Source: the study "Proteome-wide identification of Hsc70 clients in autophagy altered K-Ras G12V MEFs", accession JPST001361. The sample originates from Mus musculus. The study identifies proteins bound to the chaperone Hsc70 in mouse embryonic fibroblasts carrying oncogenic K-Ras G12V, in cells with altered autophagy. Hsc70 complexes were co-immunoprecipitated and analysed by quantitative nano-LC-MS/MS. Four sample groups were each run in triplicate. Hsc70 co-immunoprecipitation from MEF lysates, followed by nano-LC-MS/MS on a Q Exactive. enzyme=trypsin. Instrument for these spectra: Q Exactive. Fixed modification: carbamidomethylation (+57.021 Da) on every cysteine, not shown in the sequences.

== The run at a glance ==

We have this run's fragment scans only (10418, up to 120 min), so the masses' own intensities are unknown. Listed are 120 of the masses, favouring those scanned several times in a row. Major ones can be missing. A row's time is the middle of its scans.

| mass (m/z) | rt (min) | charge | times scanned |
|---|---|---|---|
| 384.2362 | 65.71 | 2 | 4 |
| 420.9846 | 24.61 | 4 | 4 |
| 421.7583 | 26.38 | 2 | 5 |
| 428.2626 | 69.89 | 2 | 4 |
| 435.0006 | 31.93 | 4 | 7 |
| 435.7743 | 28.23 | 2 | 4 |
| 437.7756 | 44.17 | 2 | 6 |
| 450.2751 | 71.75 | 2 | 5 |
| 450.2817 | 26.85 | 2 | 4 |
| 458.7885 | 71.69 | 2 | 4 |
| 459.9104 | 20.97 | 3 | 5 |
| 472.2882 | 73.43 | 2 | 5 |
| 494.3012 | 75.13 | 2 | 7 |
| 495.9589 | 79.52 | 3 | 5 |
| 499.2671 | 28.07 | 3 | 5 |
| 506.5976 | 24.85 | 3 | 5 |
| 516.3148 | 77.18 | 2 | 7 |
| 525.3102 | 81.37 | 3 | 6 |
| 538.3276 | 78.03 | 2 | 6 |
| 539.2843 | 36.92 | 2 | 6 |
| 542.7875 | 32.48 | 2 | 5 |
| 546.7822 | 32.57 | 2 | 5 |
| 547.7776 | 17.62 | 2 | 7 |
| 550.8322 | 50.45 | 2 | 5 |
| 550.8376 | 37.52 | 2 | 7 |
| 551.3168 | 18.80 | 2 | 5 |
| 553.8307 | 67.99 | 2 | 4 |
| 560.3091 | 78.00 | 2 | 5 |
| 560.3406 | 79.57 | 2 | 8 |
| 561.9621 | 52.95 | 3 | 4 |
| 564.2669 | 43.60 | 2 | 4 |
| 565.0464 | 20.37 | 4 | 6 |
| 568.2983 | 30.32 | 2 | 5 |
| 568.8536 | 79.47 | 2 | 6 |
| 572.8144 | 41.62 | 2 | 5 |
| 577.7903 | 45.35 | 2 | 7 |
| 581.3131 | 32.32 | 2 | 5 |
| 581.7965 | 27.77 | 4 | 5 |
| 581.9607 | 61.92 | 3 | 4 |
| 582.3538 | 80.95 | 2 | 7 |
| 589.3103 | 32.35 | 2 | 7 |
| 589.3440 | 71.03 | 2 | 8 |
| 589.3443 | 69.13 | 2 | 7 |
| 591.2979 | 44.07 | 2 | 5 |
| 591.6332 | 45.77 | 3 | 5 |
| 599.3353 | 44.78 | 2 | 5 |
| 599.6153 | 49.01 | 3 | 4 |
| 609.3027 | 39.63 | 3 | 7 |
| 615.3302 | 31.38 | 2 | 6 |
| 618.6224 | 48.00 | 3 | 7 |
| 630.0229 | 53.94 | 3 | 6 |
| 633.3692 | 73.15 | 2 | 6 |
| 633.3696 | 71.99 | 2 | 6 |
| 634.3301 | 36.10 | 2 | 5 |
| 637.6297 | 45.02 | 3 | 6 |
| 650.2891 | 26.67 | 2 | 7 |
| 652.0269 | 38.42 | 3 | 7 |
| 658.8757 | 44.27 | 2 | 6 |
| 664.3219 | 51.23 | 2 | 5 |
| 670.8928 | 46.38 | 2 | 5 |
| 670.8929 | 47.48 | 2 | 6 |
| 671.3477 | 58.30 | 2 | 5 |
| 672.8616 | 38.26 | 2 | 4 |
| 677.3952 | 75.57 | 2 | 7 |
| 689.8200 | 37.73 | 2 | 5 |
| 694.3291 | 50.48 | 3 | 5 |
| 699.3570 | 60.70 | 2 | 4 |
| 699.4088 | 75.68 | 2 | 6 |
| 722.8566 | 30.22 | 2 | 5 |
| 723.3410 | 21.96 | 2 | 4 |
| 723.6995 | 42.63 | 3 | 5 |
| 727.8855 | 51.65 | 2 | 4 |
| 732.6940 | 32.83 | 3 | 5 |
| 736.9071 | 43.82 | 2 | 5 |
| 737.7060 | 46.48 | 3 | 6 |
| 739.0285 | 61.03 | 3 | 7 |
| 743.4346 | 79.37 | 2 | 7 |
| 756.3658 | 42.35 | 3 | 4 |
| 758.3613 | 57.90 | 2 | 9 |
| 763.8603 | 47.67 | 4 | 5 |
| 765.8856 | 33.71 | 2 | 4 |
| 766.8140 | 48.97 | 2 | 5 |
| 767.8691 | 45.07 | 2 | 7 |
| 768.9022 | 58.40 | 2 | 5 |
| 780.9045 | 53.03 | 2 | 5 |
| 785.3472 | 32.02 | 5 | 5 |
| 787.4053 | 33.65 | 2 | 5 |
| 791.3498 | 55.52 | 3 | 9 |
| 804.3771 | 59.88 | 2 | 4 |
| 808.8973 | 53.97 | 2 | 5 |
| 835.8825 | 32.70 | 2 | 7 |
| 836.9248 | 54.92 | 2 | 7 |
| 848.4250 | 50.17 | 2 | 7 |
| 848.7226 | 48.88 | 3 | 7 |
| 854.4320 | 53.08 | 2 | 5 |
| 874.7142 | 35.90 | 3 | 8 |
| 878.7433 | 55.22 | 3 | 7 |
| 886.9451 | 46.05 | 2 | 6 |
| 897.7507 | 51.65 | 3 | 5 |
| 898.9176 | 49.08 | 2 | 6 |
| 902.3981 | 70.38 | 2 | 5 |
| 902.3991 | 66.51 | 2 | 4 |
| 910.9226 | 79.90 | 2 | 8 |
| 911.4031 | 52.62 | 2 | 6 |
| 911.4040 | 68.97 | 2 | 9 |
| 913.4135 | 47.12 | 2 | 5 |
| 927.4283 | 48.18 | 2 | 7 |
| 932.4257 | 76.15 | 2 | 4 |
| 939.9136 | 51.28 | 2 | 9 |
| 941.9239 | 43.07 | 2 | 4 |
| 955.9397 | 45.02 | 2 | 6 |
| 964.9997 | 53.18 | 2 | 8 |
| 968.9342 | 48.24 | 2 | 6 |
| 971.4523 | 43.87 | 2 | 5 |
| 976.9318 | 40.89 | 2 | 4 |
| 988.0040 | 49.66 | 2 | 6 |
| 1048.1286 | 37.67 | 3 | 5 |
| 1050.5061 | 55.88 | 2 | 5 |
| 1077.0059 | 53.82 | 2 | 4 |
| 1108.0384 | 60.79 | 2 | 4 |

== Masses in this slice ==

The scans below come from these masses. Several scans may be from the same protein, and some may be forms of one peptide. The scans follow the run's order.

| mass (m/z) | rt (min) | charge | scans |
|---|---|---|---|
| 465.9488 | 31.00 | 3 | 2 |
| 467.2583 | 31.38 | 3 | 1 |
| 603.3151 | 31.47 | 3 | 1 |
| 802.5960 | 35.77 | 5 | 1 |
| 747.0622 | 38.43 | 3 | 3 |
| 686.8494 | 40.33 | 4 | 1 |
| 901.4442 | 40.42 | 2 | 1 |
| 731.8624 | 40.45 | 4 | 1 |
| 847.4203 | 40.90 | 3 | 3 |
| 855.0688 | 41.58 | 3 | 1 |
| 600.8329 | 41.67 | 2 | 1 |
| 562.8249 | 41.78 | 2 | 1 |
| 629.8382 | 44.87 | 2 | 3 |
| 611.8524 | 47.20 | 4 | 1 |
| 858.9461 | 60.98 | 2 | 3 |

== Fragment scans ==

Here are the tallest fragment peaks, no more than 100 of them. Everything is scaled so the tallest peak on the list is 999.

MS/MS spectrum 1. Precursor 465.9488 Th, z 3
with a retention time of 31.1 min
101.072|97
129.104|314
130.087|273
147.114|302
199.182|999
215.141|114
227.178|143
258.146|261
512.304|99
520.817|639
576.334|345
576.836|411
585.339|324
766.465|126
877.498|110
Proposed sequence: KEKAQLLVNPQK
Match confidence: fairly confident, 90%
Protein: Origin recognition complex subunit 2 (Orc2, Q60862)
Peaks accounted for: 147.114 [y1] | 258.146 [b2] | 585.339 [b5] | 129.104 [y1-H2O] | 130.087 [y1-NH3] | 101.072 [Q immonium]

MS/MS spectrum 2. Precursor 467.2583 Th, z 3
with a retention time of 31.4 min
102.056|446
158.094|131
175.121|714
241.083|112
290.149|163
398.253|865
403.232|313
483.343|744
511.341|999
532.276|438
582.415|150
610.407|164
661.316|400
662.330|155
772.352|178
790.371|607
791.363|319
Proposed sequence: RIQLVEEELDR
Match confidence: confident, 99%
Protein: Tropomyosin alpha-1 chain (Tpm1, P58771) (or a close relative)
Peaks accounted for: 175.121 [y1] | 290.149 [y2] | 403.232 [y3] | 532.276 [y4] | 661.316 [y5] | 790.371 [y6] | 398.253 [b3] | 511.341 [b4] | 610.407 [b5] | 158.094 [y1-NH3] | 772.352 [y6-H2O] | 483.343 [a4] | 582.415 [a5] | 102.056 [E immonium]

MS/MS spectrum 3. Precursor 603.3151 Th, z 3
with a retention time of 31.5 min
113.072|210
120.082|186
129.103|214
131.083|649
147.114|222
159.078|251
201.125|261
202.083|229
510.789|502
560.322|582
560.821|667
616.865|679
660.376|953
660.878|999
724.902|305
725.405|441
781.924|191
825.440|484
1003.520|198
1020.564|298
Proposed sequence: ASSNESLVANRLTGNFK
Match confidence: confident, 99%
Protein: Lamina-associated polypeptide 2, isoforms beta/delta/epsilon/gamma (Tmpo, Q61029)
Peaks accounted for: 147.114 [y1] | 1020.564 [y9] | 510.789 [y9++] | 560.322 [y10++] | 616.865 [y11++] | 660.376 [y12++] | 724.902 [y13++] | 781.924 [y14++] | 825.440 [y15++] | 159.078 [b2] | 129.103 [y1-H2O] | 131.083 [a2] | 201.125 [int. SL] | 202.083 [int. SN] | 120.082 [F immonium] | 560.821 [y10++ iso1] | 660.878 [y12++ iso1] | 725.405 [y13++ iso1]

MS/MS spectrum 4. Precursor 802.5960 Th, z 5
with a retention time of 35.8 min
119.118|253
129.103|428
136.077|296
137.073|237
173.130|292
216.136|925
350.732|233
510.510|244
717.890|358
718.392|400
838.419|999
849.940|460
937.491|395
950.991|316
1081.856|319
Proposed sequence: SISKPEGTPRGPQVYTMAPPKEEM(+15.99)TQSQVSITCMVK
Match confidence: tentative, 55%
Peaks accounted for: 838.419 [y7] | 937.491 [y8] | 717.890 [b14++] | 849.940 [b16++] | 950.991 [b18++] | 129.103 [y1-H2O] | 173.130 [a2] | 216.136 [int. SK] | 136.077 [Y immonium] | 718.392 [b14++ iso1]

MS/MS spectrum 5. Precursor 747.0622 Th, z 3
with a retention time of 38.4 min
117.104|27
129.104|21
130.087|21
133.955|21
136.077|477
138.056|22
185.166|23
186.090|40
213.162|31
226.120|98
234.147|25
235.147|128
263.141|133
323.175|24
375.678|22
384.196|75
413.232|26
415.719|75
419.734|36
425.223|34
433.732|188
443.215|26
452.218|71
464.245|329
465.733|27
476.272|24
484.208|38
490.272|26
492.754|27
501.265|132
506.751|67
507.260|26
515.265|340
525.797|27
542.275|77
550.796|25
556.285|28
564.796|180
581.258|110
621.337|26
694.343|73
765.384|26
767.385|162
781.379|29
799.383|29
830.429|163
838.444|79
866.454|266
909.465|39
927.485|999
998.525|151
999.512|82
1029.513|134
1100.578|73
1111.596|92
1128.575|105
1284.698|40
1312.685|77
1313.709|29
Proposed sequence: unknown

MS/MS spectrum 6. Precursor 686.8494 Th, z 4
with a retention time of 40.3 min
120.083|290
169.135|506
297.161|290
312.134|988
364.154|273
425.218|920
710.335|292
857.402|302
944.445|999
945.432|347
Proposed sequence: SSHLPTEVTEKPQAVPVSFEFSEAK
Match confidence: tentative, 60%
Protein: Microtubule-associated protein 1B (Map1b, P14873), if the peptide is right
Peaks accounted for: 710.335 [y6] | 857.402 [y7] | 944.445 [y8] | 312.134 [b3] | 425.218 [b4] | 297.161 [int. PQA] | 364.154 [int. SFE] | 120.083 [F immonium]

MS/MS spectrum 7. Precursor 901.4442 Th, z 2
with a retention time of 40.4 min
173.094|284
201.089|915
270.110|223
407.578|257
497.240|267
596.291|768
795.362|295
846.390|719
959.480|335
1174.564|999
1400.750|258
Proposed sequence: EALNSLSQLSYSTSSSK
Match confidence: fairly confident, 90%
Protein: Ankycorbin (Rai14, Q9EP71)
Peaks accounted for: 596.291 [y6] | 846.390 [y8] | 959.480 [y9] | 1174.564 [y11] | 201.089 [b2] | 497.240 [b5-H2O] | 173.094 [a2]

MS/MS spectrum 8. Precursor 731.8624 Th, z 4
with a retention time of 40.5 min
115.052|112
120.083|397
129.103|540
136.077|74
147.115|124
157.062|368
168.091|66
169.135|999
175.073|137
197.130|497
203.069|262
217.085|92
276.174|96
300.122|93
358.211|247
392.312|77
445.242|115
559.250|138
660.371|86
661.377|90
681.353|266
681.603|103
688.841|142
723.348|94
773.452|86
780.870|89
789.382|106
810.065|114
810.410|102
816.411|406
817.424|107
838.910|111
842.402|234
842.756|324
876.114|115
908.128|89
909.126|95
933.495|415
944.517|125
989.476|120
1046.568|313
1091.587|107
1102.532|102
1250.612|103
Proposed sequence: SDPVVSYRETVSEESNVLCLSKSPNK
Match confidence: fairly confident, 90%
Protein: Elongation factor 2 (Eef2, P58252)
Peaks accounted for: 147.115 [y1] | 358.211 [y3] | 445.242 [y4] | 660.371 [y6] | 773.452 [y7] | 933.495 [y8] | 1046.568 [y9] | 842.756 [y22+++] | 908.128 [y24+++] | 681.353 [y24++++] | 203.069 [b2] | 300.122 [b3] | 129.103 [y1-H2O] | 780.870 [b14-H2O++] | 175.073 [a2] | 136.077 [Y immonium] | 681.603 [y24++++ iso1]

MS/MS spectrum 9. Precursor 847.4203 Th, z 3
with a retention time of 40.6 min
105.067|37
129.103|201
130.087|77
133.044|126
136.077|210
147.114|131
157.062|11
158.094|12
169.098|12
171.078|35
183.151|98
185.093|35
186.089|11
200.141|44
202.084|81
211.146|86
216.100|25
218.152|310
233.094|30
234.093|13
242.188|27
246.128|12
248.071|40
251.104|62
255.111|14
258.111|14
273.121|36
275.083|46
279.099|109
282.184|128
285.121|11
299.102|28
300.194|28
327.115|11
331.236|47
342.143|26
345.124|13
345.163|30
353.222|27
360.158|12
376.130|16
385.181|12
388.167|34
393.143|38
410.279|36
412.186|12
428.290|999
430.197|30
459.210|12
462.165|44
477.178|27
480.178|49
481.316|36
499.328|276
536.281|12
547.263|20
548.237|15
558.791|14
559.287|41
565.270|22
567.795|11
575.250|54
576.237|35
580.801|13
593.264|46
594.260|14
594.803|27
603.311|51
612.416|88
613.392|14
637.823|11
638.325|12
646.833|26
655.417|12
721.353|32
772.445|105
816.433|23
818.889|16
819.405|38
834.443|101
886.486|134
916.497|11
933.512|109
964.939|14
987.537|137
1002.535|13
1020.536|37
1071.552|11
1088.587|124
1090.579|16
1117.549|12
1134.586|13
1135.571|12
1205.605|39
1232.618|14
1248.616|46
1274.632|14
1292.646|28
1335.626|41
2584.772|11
Proposed sequence: YDNSLKIVSNASCTTNCLAPLAK
Match confidence: confident, 99%
Protein: Glyceraldehyde-3-phosphate dehydrogenase (Gapdh, P16858)
Peaks accounted for: 147.114 [y1] | 218.152 [y2] | 331.236 [y3] | 428.290 [y4] | 499.328 [y5] | 612.416 [y6] | 772.445 [y7] | 886.486 [y8] | 987.537 [y9] | 1088.587 [y10] | 1248.616 [y11] | 279.099 [b2] | 393.143 [b3] | 480.178 [b4] | 593.264 [b5] | 721.353 [b6] | 834.443 [b7] | 933.512 [b8] | 1020.536 [b9] | 1134.586 [b10] | 567.795 [b10++] | 603.311 [b11++] | 1292.646 [b12] | 646.833 [b12++] | 964.939 [b17++] | 129.103 [y1-H2O] | 130.087 [y1-NH3] | 200.141 [y2-H2O] | 410.279 [y4-H2O] | 1071.552 [y10-NH3] | 536.281 [y10-NH3++] | 462.165 [b4-H2O] | 575.250 [b5-H2O] | 576.237 [b5-NH3] | 816.433 [b7-H2O] | 1002.535 [b9-H2O] | 1117.549 [b10-NH3] | 558.791 [b10-H2O++] | 559.287 [b10-NH3++] | 594.803 [b11-NH3++] | 637.823 [b12-H2O++] | 638.325 [b12-NH3++] | 818.889 [b15-H2O++] | 251.104 [a2] | 565.270 [a5] | 158.094 [int. NA-CO] | 169.098 [int. AP] | 183.151 [int. PL-CO] | 186.089 [int. NA] | 202.084 [int. NS] | 211.146 [int. PL] | 216.100 [int. TN] | 242.188 [int. LK] | 248.071 [int. SC] | 255.111 [int. SNA-H2O] | 273.121 [int. SNA] | 275.083 [int. NC] | 282.184 [int. LAP] | 300.194 [int. IVS] | 345.163 [int. CLA] | 353.222 [int. APLA] | 376.130 [int. TNC] | 388.167 [int. NCL] | 430.197 [int. DNSL] | 477.178 [int. CTTN] | 133.044 [C(cam) immonium] | 136.077 [Y immonium]

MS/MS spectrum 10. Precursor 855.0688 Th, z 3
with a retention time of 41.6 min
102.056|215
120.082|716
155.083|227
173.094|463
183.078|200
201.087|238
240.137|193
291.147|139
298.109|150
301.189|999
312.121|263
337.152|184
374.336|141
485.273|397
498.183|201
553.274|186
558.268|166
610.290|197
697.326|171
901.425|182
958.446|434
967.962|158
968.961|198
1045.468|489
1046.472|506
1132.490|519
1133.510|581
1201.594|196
Proposed sequence: EAEADLSFQSFHSTQTDLAPSPGK
Match confidence: tentative, 60%
Protein: Ankycorbin (Rai14, Q9EP71), if the peptide is right
Peaks accounted for: 301.189 [y3] | 485.273 [y5] | 1201.594 [y12] | 967.962 [y18++] | 201.087 [b2] | 183.078 [b2-H2O] | 312.121 [b3-H2O] | 498.183 [b5-H2O] | 102.056 [a1] | 173.094 [a2] | 155.083 [int. PG] | 120.082 [F immonium]

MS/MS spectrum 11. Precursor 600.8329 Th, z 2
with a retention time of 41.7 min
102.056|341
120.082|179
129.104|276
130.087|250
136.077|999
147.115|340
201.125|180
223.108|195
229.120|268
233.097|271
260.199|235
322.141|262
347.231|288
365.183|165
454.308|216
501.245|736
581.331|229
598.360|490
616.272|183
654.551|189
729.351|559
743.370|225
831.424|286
Proposed sequence: no confident match

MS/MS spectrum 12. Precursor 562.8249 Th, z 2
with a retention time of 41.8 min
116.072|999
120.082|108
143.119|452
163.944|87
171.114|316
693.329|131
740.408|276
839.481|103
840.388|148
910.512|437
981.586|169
Proposed sequence: NNRLLEVAVP
Match confidence: fairly confident, 90%
Protein: Unconventional myosin-Ib (Myo1b, P46735)
Peaks accounted for: 116.072 [y1] | 740.408 [b6] | 839.481 [b7] | 910.512 [b8] | 143.119 [int. VA-CO] | 171.114 [int. VA]

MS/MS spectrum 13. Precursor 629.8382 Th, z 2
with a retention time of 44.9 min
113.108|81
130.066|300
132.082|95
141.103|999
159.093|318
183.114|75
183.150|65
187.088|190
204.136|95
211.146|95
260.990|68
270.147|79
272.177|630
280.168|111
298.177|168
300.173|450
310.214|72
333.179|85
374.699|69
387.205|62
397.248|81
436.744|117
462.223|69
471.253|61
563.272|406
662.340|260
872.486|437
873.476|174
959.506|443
Proposed sequence: IWSPLVTEEGK
Match confidence: confident, 99%
Protein: PDZ and LIM domain protein 1 (Pdlim1, O70400)
Peaks accounted for: 204.136 [y2] | 333.179 [y3] | 462.223 [y4] | 563.272 [y5] | 662.340 [y6] | 872.486 [y8] | 436.744 [y8++] | 959.506 [y9] | 300.173 [b2] | 387.205 [b3] | 471.253 [y9-H2O++] | 272.177 [a2] | 183.150 [int. PL-CO] | 211.146 [int. PL] | 280.168 [int. SPL-H2O] | 298.177 [int. SPL] | 310.214 [int. PLV] | 397.248 [int. SPLV] | 159.093 [W immonium]

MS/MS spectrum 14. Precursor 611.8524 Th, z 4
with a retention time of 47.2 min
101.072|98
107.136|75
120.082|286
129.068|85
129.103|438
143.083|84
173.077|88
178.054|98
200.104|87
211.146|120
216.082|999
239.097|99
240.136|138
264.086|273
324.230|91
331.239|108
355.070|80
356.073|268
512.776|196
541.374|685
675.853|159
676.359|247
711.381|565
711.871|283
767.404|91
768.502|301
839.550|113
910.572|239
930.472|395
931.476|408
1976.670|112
Proposed sequence: EKPGRDVLEPTQALAAGAVPILAK
Match confidence: fairly confident, 90%
Protein: A-kinase anchor protein 12 (Akap12, Q9WTQ5)
Peaks accounted for: 331.239 [y3] | 541.374 [y5] | 768.502 [y8] | 839.550 [y9] | 910.572 [y10] | 512.776 [b9++] | 675.853 [b12++] | 711.381 [b13++] | 129.103 [y1-H2O] | 240.136 [b2-H2O] | 200.104 [int. AAG] | 324.230 [int. PIL] | 101.072 [Q immonium] | 676.359 [b12++ iso1]

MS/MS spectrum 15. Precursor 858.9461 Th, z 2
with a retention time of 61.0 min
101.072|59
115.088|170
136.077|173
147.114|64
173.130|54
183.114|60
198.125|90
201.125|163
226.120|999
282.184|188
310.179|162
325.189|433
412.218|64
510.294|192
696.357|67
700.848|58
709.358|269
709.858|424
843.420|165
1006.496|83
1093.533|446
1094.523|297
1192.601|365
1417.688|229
Proposed sequence: no peptide assigned

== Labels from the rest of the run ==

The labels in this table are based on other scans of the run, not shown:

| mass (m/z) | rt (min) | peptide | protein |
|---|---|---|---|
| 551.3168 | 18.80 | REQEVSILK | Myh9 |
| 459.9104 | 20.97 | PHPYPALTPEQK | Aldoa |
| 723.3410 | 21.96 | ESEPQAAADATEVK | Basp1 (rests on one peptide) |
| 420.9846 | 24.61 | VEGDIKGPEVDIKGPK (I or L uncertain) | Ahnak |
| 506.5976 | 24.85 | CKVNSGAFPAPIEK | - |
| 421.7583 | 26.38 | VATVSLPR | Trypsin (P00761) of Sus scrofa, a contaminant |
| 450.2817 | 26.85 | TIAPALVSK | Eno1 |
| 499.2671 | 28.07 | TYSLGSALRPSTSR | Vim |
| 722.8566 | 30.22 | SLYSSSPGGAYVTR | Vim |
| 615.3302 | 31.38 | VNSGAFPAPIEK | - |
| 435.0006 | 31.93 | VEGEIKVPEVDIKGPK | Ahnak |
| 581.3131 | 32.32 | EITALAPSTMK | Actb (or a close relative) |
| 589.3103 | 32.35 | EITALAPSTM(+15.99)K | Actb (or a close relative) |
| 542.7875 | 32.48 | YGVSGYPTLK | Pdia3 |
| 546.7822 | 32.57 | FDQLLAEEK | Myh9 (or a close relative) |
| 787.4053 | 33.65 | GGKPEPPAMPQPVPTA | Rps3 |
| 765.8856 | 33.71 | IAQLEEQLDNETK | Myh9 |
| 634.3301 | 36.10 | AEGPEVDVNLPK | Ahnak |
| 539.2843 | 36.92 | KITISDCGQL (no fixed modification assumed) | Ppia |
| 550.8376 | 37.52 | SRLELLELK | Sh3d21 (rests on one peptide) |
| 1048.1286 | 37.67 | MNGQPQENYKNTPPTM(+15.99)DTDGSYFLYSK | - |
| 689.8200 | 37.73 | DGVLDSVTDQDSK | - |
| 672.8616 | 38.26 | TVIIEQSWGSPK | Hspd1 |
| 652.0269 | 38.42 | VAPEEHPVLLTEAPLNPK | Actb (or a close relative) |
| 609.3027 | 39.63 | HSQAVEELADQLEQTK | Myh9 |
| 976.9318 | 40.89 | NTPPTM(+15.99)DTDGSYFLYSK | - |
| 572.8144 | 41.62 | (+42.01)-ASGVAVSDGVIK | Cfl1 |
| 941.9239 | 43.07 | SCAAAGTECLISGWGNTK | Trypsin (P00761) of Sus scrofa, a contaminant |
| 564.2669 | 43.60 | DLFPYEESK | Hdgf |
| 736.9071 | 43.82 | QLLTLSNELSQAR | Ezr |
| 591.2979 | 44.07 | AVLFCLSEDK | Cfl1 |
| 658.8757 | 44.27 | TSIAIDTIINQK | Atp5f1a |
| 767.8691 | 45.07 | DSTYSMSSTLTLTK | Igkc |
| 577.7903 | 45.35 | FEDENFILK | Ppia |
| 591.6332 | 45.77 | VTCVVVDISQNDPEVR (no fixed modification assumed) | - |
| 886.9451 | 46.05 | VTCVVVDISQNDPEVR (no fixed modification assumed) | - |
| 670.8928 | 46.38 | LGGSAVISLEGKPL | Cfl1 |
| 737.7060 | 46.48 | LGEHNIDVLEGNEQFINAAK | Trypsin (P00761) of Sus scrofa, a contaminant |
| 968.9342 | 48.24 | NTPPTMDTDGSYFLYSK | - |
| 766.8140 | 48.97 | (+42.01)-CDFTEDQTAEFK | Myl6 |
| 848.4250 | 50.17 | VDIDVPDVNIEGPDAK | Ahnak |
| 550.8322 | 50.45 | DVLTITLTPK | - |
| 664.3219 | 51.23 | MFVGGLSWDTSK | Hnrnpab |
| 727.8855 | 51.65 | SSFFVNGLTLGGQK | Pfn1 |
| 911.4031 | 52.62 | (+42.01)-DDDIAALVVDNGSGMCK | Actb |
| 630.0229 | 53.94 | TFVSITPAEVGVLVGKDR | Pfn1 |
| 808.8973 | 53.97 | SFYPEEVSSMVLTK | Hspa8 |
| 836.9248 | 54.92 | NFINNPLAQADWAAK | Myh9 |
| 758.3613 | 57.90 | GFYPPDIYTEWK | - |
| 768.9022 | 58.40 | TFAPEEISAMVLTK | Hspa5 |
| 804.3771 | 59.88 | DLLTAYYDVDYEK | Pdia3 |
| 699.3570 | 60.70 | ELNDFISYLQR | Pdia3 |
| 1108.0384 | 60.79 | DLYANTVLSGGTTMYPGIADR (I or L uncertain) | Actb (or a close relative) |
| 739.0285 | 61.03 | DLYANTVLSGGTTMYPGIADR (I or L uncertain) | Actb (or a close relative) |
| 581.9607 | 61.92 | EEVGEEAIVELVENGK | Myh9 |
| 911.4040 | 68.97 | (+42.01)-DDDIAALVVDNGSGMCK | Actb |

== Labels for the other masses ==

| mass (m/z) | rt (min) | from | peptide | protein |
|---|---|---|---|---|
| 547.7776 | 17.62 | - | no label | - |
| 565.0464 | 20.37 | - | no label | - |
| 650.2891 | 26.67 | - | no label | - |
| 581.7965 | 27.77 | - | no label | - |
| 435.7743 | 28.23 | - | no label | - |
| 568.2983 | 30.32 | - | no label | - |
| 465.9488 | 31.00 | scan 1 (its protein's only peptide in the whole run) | KEKAQLLVNPQK | Orc2 (rests on one peptide) |
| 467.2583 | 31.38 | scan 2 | RIQLVEEELDR | Tpm1 (or a close relative) |
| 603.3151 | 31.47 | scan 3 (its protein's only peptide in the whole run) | ASSNESLVANRLTGNFK | Tmpo (rests on one peptide) |
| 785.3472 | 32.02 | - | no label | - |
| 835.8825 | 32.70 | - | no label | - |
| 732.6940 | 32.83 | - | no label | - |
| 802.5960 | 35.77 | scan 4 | SISKPEGTPRGPQVYTMAPPKEEM(+15.99)TQSQVSITCMVK (uncertain) | - |
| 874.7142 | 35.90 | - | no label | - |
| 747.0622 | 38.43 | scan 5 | no label | - |
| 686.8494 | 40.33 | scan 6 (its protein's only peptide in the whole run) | SSHLPTEVTEKPQAVPVSFEFSEAK (uncertain) | Map1b, if the peptide is right (rests on one peptide) |
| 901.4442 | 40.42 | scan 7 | EALNSLSQLSYSTSSSK | Rai14 |
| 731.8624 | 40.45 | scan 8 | SDPVVSYRETVSEESNVLCLSKSPNK | Eef2 |
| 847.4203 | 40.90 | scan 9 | YDNSLKIVSNASCTTNCLAPLAK | Gapdh |
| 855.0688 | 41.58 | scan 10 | EAEADLSFQSFHSTQTDLAPSPGK (uncertain) | Rai14, if the peptide is right |
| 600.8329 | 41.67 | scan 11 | no label | - |
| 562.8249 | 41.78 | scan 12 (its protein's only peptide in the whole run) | NNRLLEVAVP | Myo1b (rests on one peptide) |
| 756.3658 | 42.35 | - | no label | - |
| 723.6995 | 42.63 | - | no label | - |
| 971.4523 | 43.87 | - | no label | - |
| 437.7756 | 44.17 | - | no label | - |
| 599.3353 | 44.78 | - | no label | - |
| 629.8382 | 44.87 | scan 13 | IWSPLVTEEGK | Pdlim1 |
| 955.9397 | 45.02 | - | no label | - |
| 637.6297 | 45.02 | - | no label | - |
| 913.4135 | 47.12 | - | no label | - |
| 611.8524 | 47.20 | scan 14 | EKPGRDVLEPTQALAAGAVPILAK | Akap12 |
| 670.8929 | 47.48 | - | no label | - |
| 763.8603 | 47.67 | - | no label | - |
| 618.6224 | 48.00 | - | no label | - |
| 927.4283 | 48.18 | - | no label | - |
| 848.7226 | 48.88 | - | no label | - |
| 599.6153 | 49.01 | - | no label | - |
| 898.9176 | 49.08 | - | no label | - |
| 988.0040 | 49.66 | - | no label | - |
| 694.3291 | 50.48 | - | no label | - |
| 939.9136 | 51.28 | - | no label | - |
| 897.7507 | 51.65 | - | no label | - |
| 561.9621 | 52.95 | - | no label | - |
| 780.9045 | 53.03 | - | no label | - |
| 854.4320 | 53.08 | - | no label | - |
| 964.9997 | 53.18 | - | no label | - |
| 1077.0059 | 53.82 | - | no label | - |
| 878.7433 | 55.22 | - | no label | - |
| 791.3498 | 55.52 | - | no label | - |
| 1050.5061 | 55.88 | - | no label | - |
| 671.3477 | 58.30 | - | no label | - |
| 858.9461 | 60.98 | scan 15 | no label | - |
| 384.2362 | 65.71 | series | probably a PEG-type polymer or detergent, one of a series 44.026 Da apart in neutral mass | - |
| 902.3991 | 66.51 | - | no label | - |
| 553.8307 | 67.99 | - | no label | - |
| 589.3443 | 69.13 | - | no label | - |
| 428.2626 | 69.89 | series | probably a PEG-type polymer or detergent, one of a series 44.026 Da apart in neutral mass | - |
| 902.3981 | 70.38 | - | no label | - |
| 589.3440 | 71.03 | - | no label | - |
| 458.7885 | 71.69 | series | probably a PEG-type polymer or detergent, one of a series 44.026 Da apart in neutral mass | - |
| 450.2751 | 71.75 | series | probably a PEG-type polymer or detergent, one of a series 44.026 Da apart in neutral mass | - |
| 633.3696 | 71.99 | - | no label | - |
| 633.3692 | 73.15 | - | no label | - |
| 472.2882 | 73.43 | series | probably a PEG-type polymer or detergent, one of a series 44.026 Da apart in neutral mass | - |
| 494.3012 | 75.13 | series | probably a PEG-type polymer or detergent, one of a series 44.026 Da apart in neutral mass | - |
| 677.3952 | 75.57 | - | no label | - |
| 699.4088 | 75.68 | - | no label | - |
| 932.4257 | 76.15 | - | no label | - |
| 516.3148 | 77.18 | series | probably a PEG-type polymer or detergent, one of a series 44.026 Da apart in neutral mass | - |
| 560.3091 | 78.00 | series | probably a PEG-type polymer or detergent, one of a series 44.026 Da apart in neutral mass | - |
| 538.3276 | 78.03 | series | probably a PEG-type polymer or detergent, one of a series 44.026 Da apart in neutral mass | - |
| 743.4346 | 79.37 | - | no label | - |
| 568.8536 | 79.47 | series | probably a PEG-type polymer or detergent, one of a series 44.026 Da apart in neutral mass | - |
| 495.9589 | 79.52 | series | probably a PEG-type polymer or detergent, one of a series 44.026 Da apart in neutral mass | - |
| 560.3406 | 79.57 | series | probably a PEG-type polymer or detergent, one of a series 44.026 Da apart in neutral mass | - |
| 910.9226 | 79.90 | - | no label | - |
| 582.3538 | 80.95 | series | probably a PEG-type polymer or detergent, one of a series 44.026 Da apart in neutral mass | - |
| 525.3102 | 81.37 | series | probably a PEG-type polymer or detergent, one of a series 44.026 Da apart in neutral mass | - |